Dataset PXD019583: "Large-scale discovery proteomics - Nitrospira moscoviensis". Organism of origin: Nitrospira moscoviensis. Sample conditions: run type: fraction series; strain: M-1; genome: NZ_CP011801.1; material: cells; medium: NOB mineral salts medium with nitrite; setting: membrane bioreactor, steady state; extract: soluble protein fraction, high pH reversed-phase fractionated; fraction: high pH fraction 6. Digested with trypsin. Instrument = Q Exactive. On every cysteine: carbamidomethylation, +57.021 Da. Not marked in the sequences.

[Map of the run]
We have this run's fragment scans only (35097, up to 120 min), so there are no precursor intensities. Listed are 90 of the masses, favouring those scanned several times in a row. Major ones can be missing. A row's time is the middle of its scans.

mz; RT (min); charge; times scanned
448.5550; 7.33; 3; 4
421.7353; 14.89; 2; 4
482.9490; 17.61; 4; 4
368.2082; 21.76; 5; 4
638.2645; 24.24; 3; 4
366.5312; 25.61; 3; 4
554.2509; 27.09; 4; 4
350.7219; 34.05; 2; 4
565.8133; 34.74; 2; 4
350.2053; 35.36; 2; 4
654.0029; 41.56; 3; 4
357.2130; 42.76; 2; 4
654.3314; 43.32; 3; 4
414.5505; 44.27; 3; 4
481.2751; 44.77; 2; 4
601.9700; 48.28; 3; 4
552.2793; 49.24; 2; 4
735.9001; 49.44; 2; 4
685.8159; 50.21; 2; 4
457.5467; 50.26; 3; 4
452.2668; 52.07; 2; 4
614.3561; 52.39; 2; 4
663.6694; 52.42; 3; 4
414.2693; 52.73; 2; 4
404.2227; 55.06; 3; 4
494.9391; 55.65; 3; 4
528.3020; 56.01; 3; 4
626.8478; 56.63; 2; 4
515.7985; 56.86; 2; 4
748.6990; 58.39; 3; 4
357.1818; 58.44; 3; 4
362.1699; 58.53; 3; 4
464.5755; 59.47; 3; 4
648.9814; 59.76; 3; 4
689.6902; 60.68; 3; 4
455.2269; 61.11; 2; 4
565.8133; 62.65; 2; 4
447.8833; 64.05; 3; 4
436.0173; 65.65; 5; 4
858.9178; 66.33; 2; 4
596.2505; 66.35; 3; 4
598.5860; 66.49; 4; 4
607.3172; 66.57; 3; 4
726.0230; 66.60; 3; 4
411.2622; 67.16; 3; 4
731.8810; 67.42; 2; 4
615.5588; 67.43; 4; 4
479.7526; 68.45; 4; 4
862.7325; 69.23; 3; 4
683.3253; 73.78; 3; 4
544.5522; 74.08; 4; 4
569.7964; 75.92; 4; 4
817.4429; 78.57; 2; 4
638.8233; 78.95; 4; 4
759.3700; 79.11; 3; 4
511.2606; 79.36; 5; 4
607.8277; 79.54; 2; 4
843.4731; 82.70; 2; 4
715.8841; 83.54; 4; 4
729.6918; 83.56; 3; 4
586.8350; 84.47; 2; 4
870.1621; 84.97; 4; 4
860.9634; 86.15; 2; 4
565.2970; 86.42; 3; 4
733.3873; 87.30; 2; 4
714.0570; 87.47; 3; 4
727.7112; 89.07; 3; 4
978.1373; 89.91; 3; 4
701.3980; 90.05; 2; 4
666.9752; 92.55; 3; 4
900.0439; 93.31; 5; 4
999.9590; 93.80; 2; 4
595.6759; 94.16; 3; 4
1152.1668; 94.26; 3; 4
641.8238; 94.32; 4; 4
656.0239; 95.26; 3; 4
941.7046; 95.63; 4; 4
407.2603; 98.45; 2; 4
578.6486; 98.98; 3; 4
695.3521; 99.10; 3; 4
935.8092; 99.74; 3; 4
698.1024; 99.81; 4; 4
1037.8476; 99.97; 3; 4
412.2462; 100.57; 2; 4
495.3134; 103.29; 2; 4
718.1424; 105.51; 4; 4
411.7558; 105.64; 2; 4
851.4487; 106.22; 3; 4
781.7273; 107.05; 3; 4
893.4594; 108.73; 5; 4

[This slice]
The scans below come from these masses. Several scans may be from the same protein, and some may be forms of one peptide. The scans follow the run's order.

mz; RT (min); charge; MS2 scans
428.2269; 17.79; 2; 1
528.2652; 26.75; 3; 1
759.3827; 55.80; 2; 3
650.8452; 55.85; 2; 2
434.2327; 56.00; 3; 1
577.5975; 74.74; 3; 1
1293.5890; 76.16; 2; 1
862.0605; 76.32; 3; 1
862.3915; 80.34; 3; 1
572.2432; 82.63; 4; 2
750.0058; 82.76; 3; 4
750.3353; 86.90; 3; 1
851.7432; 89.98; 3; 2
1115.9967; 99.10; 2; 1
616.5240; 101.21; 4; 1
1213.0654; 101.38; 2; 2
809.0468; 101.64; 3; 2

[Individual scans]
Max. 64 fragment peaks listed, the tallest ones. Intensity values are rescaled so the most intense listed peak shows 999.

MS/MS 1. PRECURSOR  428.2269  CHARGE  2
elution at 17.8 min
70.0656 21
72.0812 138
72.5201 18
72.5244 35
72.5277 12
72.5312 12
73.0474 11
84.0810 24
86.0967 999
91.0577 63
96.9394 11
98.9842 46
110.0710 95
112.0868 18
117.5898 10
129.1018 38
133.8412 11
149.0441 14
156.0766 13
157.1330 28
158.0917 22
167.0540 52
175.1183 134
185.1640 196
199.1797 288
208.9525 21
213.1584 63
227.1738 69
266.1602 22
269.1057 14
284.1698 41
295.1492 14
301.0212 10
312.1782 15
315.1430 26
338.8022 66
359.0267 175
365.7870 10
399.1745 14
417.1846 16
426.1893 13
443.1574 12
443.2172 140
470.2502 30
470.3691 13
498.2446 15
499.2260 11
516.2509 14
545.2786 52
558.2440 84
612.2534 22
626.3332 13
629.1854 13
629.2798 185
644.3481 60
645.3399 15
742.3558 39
Ions assigned:
immonium L/I	86.0967
immonium H	110.0710
immonium R-NH3	112.0868
y1-NH3+	158.0917
y1+	175.1183
a2+	199.1797
b2+	227.1738
int(MH)	269.1057
y2-NH3+	295.1492
y2+	312.1782
y5++	315.1430
y3-NH3+	426.1893
y3+	443.2172
y4+	558.2440
y5-NH3+	612.2534
y5+	629.2798
y6+	742.3558
Ranking:
  LLADMHR (99%)

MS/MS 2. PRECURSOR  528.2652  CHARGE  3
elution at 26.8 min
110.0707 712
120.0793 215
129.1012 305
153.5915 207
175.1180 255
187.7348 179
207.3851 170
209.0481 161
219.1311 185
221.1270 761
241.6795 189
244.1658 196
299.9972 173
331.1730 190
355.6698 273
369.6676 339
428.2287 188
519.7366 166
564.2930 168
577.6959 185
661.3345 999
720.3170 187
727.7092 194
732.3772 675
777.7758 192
Ions assigned:
immonium H	110.0707
immonium F	120.0793
y1+	175.1180
a2+	221.1270
y5++	331.1730
b6++	369.6676
y4+	564.2930
y5+	661.3345
b6-H2O+	720.3170
y6+	732.3772
Ranking:
  TFHSQHIAPNQFR (90%)

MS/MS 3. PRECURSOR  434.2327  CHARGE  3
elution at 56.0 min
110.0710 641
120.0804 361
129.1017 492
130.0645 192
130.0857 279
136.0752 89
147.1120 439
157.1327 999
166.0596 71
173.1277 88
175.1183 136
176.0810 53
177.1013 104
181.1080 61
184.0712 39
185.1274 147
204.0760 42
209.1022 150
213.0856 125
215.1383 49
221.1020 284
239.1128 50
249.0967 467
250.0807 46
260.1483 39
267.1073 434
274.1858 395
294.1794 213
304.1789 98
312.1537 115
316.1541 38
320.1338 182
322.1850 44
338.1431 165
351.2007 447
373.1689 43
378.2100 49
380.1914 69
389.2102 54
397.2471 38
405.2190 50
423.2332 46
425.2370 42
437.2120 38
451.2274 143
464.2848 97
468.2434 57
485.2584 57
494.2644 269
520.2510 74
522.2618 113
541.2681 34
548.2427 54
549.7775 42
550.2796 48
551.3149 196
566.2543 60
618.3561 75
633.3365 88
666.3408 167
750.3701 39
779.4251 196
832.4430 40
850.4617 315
Ions assigned:
immonium H	110.0710
immonium F	120.0804
y1-H2O+	129.1017
y1-NH3+	130.0857
y1+	147.1120
a2+	157.1327
int(HA-CO)	181.1080
b2+	185.1274
int(HA)	209.1022
int(EH-CO)	239.1128
int(EH-H2O)	249.0967
int(EH)	267.1073
y2+	294.1794
int(EHA-H2O)	320.1338
int(HAL)	322.1850
int(EHA)	338.1431
y3+	351.2007
int(DSLG)	373.1689
int(IEH)	380.1914
a4+	423.2332
int(HALD)	437.2120
b4+	451.2274
y4+	464.2848
y9-H2O++	485.2584
y9++	494.2644
b5+	522.2618
y10-H2O++	549.7775
y10-H2O++ isotope	550.2796
y5+	551.3149
y6+	666.3408
b7+	750.3701
y7+	779.4251
y8+	850.4617
Ranking:
  AIEHALDSLGFK (99%)

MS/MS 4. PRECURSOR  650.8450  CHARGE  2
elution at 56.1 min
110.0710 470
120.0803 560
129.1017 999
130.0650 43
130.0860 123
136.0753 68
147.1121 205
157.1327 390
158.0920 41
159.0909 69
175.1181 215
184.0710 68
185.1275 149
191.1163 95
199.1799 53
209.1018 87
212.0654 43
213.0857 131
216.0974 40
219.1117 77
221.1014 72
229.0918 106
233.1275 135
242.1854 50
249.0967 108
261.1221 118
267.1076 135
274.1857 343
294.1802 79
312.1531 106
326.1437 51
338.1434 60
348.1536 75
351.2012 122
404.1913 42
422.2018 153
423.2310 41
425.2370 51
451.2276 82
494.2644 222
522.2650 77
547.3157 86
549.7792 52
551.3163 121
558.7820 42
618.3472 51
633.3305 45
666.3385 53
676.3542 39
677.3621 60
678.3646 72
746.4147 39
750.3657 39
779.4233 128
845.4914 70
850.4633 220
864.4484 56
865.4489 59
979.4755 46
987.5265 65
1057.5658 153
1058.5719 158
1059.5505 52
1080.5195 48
Same neutral mass as scan 3, in a different charge state and at about the same time. The peaks in common include scan 3's y1+, y2+, y3+, y5+, y6+, y7+, y8+ and y9++.
Ions assigned:
immonium H	110.0710
immonium F	120.0803
y1-H2O+	129.1017
y1-NH3+	130.0860
y1+	147.1121
a2+	157.1327
b2+	185.1275
int(HA)	209.1018
int(EH-H2O)	249.0967
int(EH)	267.1076
y2+	294.1802
int(EHA)	338.1434
y3+	351.2012
a4+	423.2310
b4+	451.2276
y9++	494.2644
b5+	522.2650
y10-H2O++	549.7792
y5+	551.3163
y10++	558.7820
y6+	666.3385
y7+	779.4233
y8+	850.4633
y9+	987.5265
Ranking:
  AIEHALDSLGFK (99%)

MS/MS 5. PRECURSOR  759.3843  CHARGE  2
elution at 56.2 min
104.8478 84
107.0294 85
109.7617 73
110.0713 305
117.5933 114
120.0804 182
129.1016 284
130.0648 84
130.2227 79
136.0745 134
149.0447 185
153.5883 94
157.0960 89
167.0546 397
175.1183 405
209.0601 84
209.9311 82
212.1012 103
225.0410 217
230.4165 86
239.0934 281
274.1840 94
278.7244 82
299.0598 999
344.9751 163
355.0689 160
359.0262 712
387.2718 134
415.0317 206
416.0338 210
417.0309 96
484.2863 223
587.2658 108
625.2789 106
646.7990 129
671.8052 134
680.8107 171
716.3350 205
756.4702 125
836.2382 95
Ions assigned: no ion series assigned
Ranking: unidentified

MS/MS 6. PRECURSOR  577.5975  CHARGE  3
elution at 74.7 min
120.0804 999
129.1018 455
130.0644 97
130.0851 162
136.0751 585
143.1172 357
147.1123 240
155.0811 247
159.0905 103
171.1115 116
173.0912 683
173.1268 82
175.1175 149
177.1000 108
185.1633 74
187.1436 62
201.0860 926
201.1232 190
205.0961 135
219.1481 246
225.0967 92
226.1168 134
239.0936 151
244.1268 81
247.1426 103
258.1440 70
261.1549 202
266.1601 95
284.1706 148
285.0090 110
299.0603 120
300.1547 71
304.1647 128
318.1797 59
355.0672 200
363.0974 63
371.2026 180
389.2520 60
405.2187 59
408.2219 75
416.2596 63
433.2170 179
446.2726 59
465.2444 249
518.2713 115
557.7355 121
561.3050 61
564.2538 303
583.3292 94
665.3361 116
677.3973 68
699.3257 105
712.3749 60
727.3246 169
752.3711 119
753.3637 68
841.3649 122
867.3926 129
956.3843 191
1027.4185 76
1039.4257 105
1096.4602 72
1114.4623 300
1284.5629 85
Ions assigned:
immonium F	120.0804
y1-H2O+	129.1018
y1-NH3+	130.0851
int(GI-CO)	143.1172
y1+	147.1123
int(GI)	171.1115
a2+	173.0912
int(IS-CO)	173.1268
y3-H2O++	177.1000
b2+	201.0860
int(IS)	201.1232
int(FG)	205.0961
int(VF-CO)	219.1481
int(SH)	225.0967
int(VF)	247.1426
int(GIS)	258.1440
y2-H2O+	266.1601
y2+	284.1706
b3+	300.1547
int(VFG)	304.1647
int(FGI)	318.1797
int(SCD)	363.0974
y3+	371.2026
y4+	518.2713
y9++	557.7355
y5+	665.3361
y6+	752.3711
y7+	867.3926
y8+	1027.4185
y9+	1114.4623
y11+	1284.5629
Ranking:
  AEVFGISCDSFFSHK (99%)

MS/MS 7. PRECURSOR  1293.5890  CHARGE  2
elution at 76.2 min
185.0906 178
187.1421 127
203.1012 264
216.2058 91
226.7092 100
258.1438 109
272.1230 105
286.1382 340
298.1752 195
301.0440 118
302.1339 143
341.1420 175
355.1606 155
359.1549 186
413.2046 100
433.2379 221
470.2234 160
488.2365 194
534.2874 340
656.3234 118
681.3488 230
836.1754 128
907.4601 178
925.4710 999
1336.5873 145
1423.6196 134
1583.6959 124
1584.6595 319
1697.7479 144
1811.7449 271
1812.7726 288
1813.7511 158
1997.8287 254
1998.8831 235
Ions assigned:
b2-H2O+	185.0906
b2+	203.1012
y2-NH3+	258.1438
int(GDV)	272.1230
int(IGD)	286.1382
b3-H2O+	298.1752
int(DVS)	302.1339
int(GDVS)	359.1549
y4+	433.2379
b5-H2O+	470.2234
b5+	488.2365
y5+	534.2874
b7-H2O+	656.3234
y6+	681.3488
y8-H2O+	907.4601
y8+	925.4710
y11+	1336.5873
y12+	1423.6196
y13+	1583.6959
y15+	1811.7449
Ranking:
  TTIGDVSVDICSNCHPFFTGTQK with an M+2 precursor (65%)
  TTIGDVSVDICSN(deam)CHPFFTGTQK with an M+1 precursor (25%)

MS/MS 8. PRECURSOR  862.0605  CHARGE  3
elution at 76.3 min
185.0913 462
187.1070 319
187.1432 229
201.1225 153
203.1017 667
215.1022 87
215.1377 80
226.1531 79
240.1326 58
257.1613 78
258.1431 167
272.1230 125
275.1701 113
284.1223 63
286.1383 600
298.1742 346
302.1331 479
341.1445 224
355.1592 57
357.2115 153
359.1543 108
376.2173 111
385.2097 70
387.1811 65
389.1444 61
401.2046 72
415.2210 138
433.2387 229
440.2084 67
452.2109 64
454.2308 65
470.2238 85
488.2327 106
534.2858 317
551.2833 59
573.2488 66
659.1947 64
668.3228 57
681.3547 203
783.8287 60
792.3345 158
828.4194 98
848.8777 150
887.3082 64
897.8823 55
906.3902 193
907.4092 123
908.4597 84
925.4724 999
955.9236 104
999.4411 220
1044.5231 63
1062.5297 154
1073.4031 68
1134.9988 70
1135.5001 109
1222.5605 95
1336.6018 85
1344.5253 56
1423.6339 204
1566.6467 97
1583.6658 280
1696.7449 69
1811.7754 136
Ions assigned:
b2-H2O+	185.0913
int(VS)	187.1070
int(TI-CO)	187.1432
b2+	203.1017
int(DV)	215.1022
int(TI)	215.1377
y2-H2O+	257.1613
y2-NH3+	258.1431
int(GDV)	272.1230
y2+	275.1701
int(DVS-H2O)	284.1223
int(IGD)	286.1383
b3-H2O+	298.1742
int(DVS)	302.1331
int(GDVS)	359.1543
y3+	376.2173
int(DIC)	389.1444
y4+	433.2387
y8-H2O++	454.2308
b5-H2O+	470.2238
b5+	488.2327
y5+	534.2858
y6+	681.3547
y13-NH3++	783.8287
y13++	792.3345
y7+	828.4194
y14++	848.8777
y15-NH3++	897.8823
y15++	906.3902
y8+	925.4724
y16++	955.9236
y17++	999.4411
y9-H2O+	1044.5231
y9+	1062.5297
y20++	1134.9988
y20++ isotope	1135.5001
y10+	1222.5605
y11+	1336.6018
y12+	1423.6339
y13-NH3+	1566.6467
y13+	1583.6658
y14+	1696.7449
y15+	1811.7754
Ranking:
  TTIGDVSVDICSNCHPFFTGTQK (99%)

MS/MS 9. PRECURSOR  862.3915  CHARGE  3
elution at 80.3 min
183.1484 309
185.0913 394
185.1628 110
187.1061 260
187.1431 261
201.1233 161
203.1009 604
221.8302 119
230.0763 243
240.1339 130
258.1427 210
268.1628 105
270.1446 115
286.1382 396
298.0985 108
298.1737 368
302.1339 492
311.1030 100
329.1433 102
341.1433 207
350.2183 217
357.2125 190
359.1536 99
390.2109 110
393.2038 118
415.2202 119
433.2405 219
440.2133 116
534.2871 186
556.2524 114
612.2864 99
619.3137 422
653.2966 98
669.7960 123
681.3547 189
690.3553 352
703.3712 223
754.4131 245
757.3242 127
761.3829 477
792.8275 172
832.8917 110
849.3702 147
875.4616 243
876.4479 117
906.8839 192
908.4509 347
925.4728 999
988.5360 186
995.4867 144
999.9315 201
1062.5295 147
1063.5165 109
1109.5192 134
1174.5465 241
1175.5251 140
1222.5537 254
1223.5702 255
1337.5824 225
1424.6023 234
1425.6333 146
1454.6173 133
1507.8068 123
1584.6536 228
Compared with scan 8, this peptide measures about 0.99 Da heavier. Shared peaks include that scan's b2+, y4+, y5+, y6+, y8+, y9+ and y10+. Moved by the same mass, divided by the ion's charge: scan 8's y11+ to 1337.5824, y12+ to 1424.6023, y13+ to 1584.6536, y13++ to 792.8275, y14++ to 849.3702.
Ions assigned:
b2-H2O+	185.0913
b2+	203.1009
y2-NH3+	258.1427
int(IGD)	286.1382
b3-H2O+	298.1737
int(DVS)	302.1339
int(GDVS)	359.1536
y4-H2O+	415.2202
y4+	433.2405
y5+	534.2871
y6+	681.3547
y20+++	757.3242
y13++	792.8275
y14++	849.3702
y15++	906.8839
y8-NH3+	908.4509
y8+	925.4728
y17++	999.9315
y9+	1062.5295
y10+	1222.5537
y11+	1337.5824
y12+	1424.6023
y13+	1584.6536
Ranking:
  TTIGDVSVDICSN(deam)CHPFFTGTQK (98%)

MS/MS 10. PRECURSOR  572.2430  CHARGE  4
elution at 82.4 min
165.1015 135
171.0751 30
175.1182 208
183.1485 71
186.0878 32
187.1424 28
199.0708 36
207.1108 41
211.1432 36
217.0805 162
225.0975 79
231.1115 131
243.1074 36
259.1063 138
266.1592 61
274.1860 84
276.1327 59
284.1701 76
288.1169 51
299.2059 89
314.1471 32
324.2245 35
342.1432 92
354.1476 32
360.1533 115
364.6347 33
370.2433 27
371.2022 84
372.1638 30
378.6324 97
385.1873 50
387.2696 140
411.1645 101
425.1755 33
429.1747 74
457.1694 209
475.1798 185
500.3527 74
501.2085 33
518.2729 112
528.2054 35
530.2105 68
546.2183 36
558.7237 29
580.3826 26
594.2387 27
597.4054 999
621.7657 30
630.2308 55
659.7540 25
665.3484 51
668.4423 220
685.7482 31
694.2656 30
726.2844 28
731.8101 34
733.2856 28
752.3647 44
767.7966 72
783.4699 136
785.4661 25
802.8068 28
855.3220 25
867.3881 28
Ions assigned:
b2-NH3+	259.1063
y2-H2O+	266.1592
b2+	276.1327
y2+	284.1701
y3+	371.2022
y9+++	372.1638
b5-NH3+	501.2085
y4+	518.2729
y5+	665.3484
y6+	752.3647
b8+	855.3220
y7+	867.3881
Ranking:
  FQGANAEVFGISCDSFFSHK with a calcium ion in place of two protons (+37.947 Da); the site is not settled (40%)
  none of these (60%)

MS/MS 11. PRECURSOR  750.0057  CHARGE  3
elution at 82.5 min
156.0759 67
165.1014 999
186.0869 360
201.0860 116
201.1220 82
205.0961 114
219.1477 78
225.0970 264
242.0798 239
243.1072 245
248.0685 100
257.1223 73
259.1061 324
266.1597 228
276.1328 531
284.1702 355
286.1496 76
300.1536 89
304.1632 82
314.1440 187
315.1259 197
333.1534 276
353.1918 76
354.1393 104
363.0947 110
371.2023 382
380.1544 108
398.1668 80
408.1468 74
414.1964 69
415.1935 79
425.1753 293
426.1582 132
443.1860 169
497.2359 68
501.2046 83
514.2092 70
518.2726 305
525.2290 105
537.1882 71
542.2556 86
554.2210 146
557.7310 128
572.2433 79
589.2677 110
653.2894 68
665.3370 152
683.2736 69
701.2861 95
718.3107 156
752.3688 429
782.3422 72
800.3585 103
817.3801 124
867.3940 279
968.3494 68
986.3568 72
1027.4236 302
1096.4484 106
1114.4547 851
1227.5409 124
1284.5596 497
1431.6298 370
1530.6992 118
Compared with scan 6, this peptide measures about 517.22 Da heavier. Shared peaks include that scan's y4+, y5+, y6+, y7+, y8+, y9+, y9++ and y11+. Shifted by that mass: that scan's b2+ to 718.3107 (b7+ here), b3+ to 817.3801 (b8+ here).
Ions assigned:
int(QG)	186.0869
int(AE)	201.0860
int(IS)	201.1220
int(FG)	205.0961
int(SH)	225.0970
int(GAN)	243.1072
int(SC)	248.0685
int(QGA)	257.1223
b2-NH3+	259.1061
y2-H2O+	266.1597
b2+	276.1328
y2+	284.1702
int(AEV)	300.1536
int(VFG)	304.1632
int(GANA)	314.1440
int(NAE)	315.1259
b3+	333.1534
y3-H2O+	353.1918
int(SCD)	363.0947
y3+	371.2023
int(NAEV)	414.1964
b5-NH3+	501.2046
y4+	518.2726
y9++	557.7310
b6-NH3+	572.2433
b6+	589.2677
y5+	665.3370
b7-NH3+	701.2861
b7+	718.3107
y6+	752.3688
b8-NH3+	800.3585
b8+	817.3801
y7+	867.3940
y8+	1027.4236
y9-H2O+	1096.4484
y9+	1114.4547
y10+	1227.5409
y11+	1284.5596
y12+	1431.6298
y13+	1530.6992
Ranking:
  FQGANAEVFGISCDSFFSHK (99%)

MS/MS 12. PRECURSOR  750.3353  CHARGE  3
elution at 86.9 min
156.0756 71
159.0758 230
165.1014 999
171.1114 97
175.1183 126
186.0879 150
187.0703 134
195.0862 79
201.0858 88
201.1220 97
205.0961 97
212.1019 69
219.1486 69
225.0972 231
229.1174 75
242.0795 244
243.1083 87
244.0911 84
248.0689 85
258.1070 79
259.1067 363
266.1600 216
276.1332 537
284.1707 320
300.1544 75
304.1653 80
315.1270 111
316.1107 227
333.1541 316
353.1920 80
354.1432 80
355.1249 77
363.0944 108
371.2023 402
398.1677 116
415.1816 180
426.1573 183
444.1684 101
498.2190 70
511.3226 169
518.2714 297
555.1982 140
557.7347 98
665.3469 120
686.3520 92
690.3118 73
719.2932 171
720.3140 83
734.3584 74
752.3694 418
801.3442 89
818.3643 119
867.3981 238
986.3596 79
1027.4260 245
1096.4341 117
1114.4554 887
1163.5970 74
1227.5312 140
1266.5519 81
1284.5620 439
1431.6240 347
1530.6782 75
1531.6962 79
Against scan 11, the neutral mass is about 0.99 Da heavier. Recurring here: scan 11's y6+, y7+, y8+, y9+, y9++, y10+, y11+ and y12+. Moved by the same mass: scan 11's b7+ to 719.2932, b8+ to 818.3643.
Ions assigned:
int(AN(deam)-CO)	159.0758
int(GI)	171.1114
int(QG)	186.0879
int(AN(deam))	187.0703
int(AE)	201.0858
int(IS)	201.1220
int(FG)	205.0961
int(SH)	225.0972
int(EV)	229.1174
int(GAN(deam))	244.0911
int(SC)	248.0689
int(AN(deam)A)	258.1070
b2-NH3+	259.1067
y2-H2O+	266.1600
b2+	276.1332
y2+	284.1707
int(AEV)	300.1544
int(VFG)	304.1653
int(GAN(deam)A)	315.1270
int(N(deam)AE)	316.1107
b3+	333.1541
y3-H2O+	353.1920
int(SCD)	363.0944
y3+	371.2023
int(N(deam)AEV)	415.1816
y4+	518.2714
y9++	557.7347
b7+	719.2932
y6-H2O+	734.3584
y6+	752.3694
b8-NH3+	801.3442
b8+	818.3643
y7+	867.3981
y8+	1027.4260
y9-H2O+	1096.4341
y9+	1114.4554
y10+	1227.5312
y11-H2O+	1266.5519
y11+	1284.5620
y12+	1431.6240
Ranking:
  FQGAN(deam)AEVFGISCDSFFSHK (95%)

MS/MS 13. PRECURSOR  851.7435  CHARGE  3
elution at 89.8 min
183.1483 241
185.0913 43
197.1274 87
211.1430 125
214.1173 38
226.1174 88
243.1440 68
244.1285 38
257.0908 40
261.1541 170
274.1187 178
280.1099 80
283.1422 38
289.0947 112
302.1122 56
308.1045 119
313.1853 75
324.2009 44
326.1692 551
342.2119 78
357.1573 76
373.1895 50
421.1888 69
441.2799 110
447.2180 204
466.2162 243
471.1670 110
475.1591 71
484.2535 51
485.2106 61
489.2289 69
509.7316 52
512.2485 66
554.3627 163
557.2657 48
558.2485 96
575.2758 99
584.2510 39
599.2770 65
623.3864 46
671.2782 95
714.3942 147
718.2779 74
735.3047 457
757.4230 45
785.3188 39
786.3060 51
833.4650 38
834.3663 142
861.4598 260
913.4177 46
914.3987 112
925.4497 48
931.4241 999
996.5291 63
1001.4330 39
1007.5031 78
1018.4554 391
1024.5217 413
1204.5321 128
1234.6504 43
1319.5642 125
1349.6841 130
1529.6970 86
Ions assigned:
int(PL-CO)	183.1483
int(SP)	185.0913
int(PV)	197.1274
int(PL)	211.1430
int(NV)	214.1173
b2-NH3+	226.1174
b2+	243.1440
y2-NH3+	244.1285
y2+	261.1541
int(LC)	274.1187
int(CF-CO)	280.1099
int(CQ)	289.0947
int(DW)	302.1122
int(CF)	308.1045
int(NVV)	313.1853
b3-H2O+	324.2009
int(PLD)	326.1692
b3+	342.2119
int(PVC)	357.1573
int(VLC)	373.1895
int(LCF)	421.1888
b4+	441.2799
y4+	447.2180
y8++	466.2162
int(CFY)	471.1670
int(CQGE)	475.1591
int(YPLD)	489.2289
y9++	509.7316
int(PLDW)	512.2485
b5+	554.3627
y5-H2O+	557.2657
y5-NH3+	558.2485
y5+	575.2758
int(LCFY)	584.2510
int(PLDWS)	599.2770
int(PVCQGE)	671.2782
b6+	714.3942
y6-NH3+	718.2779
y6+	735.3047
a7+	833.4650
y7+	834.3663
b7+	861.4598
y8-H2O+	913.4177
y8-NH3+	914.3987
y8+	931.4241
a8+	996.5291
y9-NH3+	1001.4330
b8-NH3+	1007.5031
y9+	1018.4554
b8+	1024.5217
y10+	1204.5321
b10+	1234.6504
y11+	1319.5642
b11+	1349.6841
y13+	1529.6970
Ranking:
  KNVVLCFYPLDWSPVCQGENK (99%)

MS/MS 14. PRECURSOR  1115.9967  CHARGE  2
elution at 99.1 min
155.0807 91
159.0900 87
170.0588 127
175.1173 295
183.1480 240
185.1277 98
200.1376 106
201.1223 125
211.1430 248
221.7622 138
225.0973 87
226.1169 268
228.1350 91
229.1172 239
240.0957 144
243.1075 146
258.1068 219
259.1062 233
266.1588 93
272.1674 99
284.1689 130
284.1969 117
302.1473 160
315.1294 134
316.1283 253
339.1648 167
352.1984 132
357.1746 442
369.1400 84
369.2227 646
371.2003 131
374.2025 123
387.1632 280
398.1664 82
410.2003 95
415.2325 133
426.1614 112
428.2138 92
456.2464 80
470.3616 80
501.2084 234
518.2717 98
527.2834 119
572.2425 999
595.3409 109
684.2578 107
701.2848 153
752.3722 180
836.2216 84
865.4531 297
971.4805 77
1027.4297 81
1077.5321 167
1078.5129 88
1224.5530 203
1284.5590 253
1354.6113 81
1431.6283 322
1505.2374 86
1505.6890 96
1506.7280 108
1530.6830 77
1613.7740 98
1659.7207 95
Against scan 11, the neutral mass is about 17.02 Da lighter. The peaks in common include scan 11's y2+, y3+, y4+, y6+, y8+, y11+, y12+ and y13+. Moved by the same mass: that scan's b3+ to 316.1283, b6+ to 572.2425, b7+ to 701.2848.
Ions assigned:
int(Q(-nh3)GA)	240.0957
int(GAN)	243.1075
b2+	259.1062
y2-H2O+	266.1588
y2+	284.1689
int(NAE)	315.1294
b3+	316.1283
y3+	371.2003
b4+	387.1632
b5+	501.2084
y4+	518.2717
b6+	572.2425
b7-NH3+	684.2578
b7+	701.2848
y6+	752.3722
y8+	1027.4297
y11+	1284.5590
y12+	1431.6283
y13+	1530.6830
y14+	1659.7207
Ranking:
  FQ(-nh3)GANAEVFGISCDSFFSHK (75%)
  none of these (25%)

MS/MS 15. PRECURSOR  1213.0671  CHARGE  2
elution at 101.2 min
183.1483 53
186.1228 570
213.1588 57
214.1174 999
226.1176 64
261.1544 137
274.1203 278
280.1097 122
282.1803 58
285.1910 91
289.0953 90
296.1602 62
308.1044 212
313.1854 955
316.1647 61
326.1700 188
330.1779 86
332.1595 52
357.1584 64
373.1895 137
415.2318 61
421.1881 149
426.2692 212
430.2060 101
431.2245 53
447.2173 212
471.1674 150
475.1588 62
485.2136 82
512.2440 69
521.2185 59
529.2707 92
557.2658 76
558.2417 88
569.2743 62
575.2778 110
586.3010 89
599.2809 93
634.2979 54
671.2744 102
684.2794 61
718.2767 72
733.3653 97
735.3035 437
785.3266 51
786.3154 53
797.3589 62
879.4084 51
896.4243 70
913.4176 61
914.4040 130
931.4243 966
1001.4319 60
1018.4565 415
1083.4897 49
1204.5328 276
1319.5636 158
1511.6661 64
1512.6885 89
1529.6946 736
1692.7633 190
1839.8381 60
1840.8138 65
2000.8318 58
Against scan 13, this peptide measures about 128.09 Da lighter. The peaks in common include scan 13's y4+, y5+, y6+, y8+, y9+, y10+, y11+ and y13+. Moved by the same mass: that scan's b3+ to 214.1174 (b2+ here), b4+ to 313.1854 (b3+ here), b5+ to 426.2692 (b4+ here), b6+ to 586.3010 (b5+ here), b7+ to 733.3653 (b6+ here).
Ions assigned:
a2+	186.1228
int(VL)	213.1588
b2+	214.1174
y2+	261.1544
int(LC)	274.1203
int(CF-CO)	280.1097
a3+	285.1910
int(CQ)	289.0953
b3-NH3+	296.1602
int(CF)	308.1044
b3+	313.1854
int(PLD)	326.1700
int(PVC)	357.1584
int(VLC)	373.1895
int(LCF)	421.1881
b4+	426.2692
y4+	447.2173
int(CFY)	471.1674
int(CQGE)	475.1588
int(PVCQ)	485.2136
int(PLDW)	512.2440
y5-H2O+	557.2658
b5-NH3+	569.2743
y5+	575.2778
b5+	586.3010
int(PLDWS)	599.2809
int(PVCQGE)	671.2744
y6-NH3+	718.2767
b6+	733.3653
y6+	735.3035
b7-NH3+	879.4084
b7+	896.4243
y8-H2O+	913.4176
y8-NH3+	914.4040
y8+	931.4243
y9-NH3+	1001.4319
y9+	1018.4565
y10+	1204.5328
y11+	1319.5636
y13+	1529.6946
y14+	1692.7633
y15+	1839.8381
Ranking:
  NVVLCFYPLDWSPVCQGENK (99%)

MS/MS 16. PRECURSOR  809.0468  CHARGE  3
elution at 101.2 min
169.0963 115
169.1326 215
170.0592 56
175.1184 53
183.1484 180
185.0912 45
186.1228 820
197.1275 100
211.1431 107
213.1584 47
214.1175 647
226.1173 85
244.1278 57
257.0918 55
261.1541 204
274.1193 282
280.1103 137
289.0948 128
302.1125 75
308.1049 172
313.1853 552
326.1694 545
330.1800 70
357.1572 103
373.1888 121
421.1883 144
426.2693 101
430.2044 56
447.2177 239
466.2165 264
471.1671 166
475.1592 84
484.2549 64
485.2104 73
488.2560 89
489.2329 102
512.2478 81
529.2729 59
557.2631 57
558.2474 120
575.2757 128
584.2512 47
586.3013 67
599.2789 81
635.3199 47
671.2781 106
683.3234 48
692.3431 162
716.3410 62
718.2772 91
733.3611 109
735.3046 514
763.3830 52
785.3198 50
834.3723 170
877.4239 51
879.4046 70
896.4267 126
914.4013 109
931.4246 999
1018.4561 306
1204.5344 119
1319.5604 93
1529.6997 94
Same neutral mass as scan 15, at another charge and at about the same time. The peaks in common include scan 15's y4+, y5+, y6+, y8+, y9+, y10+, y11+ and y13+.
Ions assigned:
int(PV-CO)	169.1326
int(PL-CO)	183.1484
int(SP)	185.0912
a2+	186.1228
int(PV)	197.1275
int(PL)	211.1431
int(VL)	213.1584
b2+	214.1175
y2-NH3+	244.1278
y2+	261.1541
int(LC)	274.1193
int(CF-CO)	280.1103
int(CQ)	289.0948
int(DW)	302.1125
int(CF)	308.1049
b3+	313.1853
int(PLD)	326.1694
int(PVC)	357.1572
int(VLC)	373.1888
int(LCF)	421.1883
b4+	426.2693
y4+	447.2177
y8++	466.2165
int(CFY)	471.1671
int(CQGE)	475.1592
int(YPLD)	489.2329
int(PLDW)	512.2478
y5-H2O+	557.2631
y5-NH3+	558.2474
y5+	575.2757
int(LCFY)	584.2512
b5+	586.3013
int(PLDWS)	599.2789
int(PVCQGE)	671.2781
b6-NH3+	716.3410
y6-NH3+	718.2772
b6+	733.3611
y6+	735.3046
y7+	834.3723
b7-NH3+	879.4046
b7+	896.4267
y8-NH3+	914.4013
y8+	931.4246
y9+	1018.4561
y10+	1204.5344
y11+	1319.5604
y13+	1529.6997
Ranking:
  NVVLCFYPLDWSPVCQGENK (99%)

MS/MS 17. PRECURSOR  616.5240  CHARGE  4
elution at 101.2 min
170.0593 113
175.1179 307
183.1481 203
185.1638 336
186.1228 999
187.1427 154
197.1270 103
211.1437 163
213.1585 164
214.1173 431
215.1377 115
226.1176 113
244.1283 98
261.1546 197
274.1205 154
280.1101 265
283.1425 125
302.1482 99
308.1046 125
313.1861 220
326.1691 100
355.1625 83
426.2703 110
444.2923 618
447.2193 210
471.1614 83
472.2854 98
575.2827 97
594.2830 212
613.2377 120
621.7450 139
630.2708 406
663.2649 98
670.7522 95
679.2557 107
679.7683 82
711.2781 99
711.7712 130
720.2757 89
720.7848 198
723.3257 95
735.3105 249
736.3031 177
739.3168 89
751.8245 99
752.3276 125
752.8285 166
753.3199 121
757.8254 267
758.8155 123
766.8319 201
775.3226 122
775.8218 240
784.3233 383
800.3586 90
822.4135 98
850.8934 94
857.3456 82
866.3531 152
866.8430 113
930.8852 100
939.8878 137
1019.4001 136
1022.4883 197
Ions assigned:
a2+	186.1228
b2+	214.1173
y2-NH3+	244.1283
y2+	261.1546
b3+	313.1861
b4+	426.2703
y4+	447.2193
y5+	575.2827
y11-NH3++	670.7522
y11++	679.2557
y6+	735.3105
y13-H2O++	775.3226
y13-NH3++	775.8218
y13++	784.3233
y14-NH3++	857.3456
y15-NH3++	930.8852
y16++	1019.4001
Ranking:
  NVVLCFYPLDWSPVCQGENK and a potassium ion in place of a proton (+37.956 Da), position not fixed by the fragments (40%)
  none of these (60%)

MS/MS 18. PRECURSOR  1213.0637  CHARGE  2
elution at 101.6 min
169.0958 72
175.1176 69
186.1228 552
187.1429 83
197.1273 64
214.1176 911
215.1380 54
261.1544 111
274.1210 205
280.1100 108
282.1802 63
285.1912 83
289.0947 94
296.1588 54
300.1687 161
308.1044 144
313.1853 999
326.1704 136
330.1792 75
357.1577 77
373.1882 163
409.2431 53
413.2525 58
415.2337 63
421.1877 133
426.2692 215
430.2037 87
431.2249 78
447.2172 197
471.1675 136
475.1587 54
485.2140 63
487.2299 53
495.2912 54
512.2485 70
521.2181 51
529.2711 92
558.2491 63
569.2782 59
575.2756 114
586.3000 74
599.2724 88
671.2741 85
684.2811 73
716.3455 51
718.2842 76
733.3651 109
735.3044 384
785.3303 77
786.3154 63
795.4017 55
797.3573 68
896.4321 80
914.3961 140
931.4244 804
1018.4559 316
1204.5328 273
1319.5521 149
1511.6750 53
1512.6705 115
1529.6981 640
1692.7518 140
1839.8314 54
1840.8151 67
Same neutral mass as scan 16, at another charge and at about the same time. The peaks in common include that scan's y4+, y5+, y6+, y8+, y9+, y10+, y11+ and y13+.
Ions assigned:
a2+	186.1228
int(PV)	197.1273
b2+	214.1176
y2+	261.1544
int(LC)	274.1210
int(CF-CO)	280.1100
a3+	285.1912
int(CQ)	289.0947
b3-NH3+	296.1588
int(CF)	308.1044
b3+	313.1853
int(PLD)	326.1704
int(PVC)	357.1577
int(VLC)	373.1882
b4-NH3+	409.2431
int(LCF)	421.1877
b4+	426.2692
y4+	447.2172
int(CFY)	471.1675
int(CQGE)	475.1587
int(PVCQ)	485.2140
int(PLDW)	512.2485
y5-NH3+	558.2491
y5+	575.2756
b5+	586.3000
int(PVCQGE)	671.2741
b6-NH3+	716.3455
y6-NH3+	718.2842
b6+	733.3651
y6+	735.3044
b7+	896.4321
y8-NH3+	914.3961
y8+	931.4244
y9+	1018.4559
y10+	1204.5328
y11+	1319.5521
y13-H2O+	1511.6750
y13-NH3+	1512.6705
y13+	1529.6981
y14+	1692.7518
y15+	1839.8314
Ranking:
  NVVLCFYPLDWSPVCQGENK (99%)

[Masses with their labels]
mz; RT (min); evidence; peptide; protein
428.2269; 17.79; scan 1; LLADMHR; bcp2
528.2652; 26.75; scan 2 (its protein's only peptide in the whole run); TFHSQHIAPNQFR; Phytanoyl-CoA dioxygenase (A0A0K2GB10) (rests on one peptide)
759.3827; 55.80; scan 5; not assigned; -
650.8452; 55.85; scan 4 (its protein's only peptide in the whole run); AIEHALDSLGFK; purS (rests on one peptide)
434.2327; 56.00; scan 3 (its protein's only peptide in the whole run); AIEHALDSLGFK; purS (rests on one peptide)
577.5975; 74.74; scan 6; AEVFGISCDSFFSHK; bcp2
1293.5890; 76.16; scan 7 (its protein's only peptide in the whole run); TTIGDVSVDICSNCHPFFTGTQK with an M+2 precursor (uncertain); rpmE (rests on one peptide)
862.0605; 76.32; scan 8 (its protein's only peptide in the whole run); TTIGDVSVDICSNCHPFFTGTQK; rpmE (rests on one peptide)
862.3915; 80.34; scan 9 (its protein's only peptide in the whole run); TTIGDVSVDICSN(deam)CHPFFTGTQK; rpmE (rests on one peptide)
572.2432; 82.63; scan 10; FQGANAEVFGISCDSFFSHK + a calcium ion in place of two protons (+37.947 Da) (site open) (only a guess); bcp2, if the peptide is right
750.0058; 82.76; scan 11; FQGANAEVFGISCDSFFSHK; bcp2
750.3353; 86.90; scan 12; FQGAN(deam)AEVFGISCDSFFSHK; bcp2
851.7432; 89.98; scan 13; KNVVLCFYPLDWSPVCQGENK; bcp2
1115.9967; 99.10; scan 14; FQ(-nh3)GANAEVFGISCDSFFSHK (uncertain); bcp2, if the peptide is right
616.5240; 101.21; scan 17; NVVLCFYPLDWSPVCQGENK + a potassium ion in place of a proton (+37.956 Da) (site open) (only a guess); bcp2, if the peptide is right
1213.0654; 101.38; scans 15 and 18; NVVLCFYPLDWSPVCQGENK; bcp2
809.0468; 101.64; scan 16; NVVLCFYPLDWSPVCQGENK; bcp2

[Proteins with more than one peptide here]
- Scans 1, 6, 11, 12, 13, 15, 16 and 18: 5 peptides of Peroxiredoxin (bcp2, A0A0K2GIB3). These scans cover residues 36-56, 65-84 and 96-102 of its 156 residues. Scans 10, 14 and 17 may belong here too.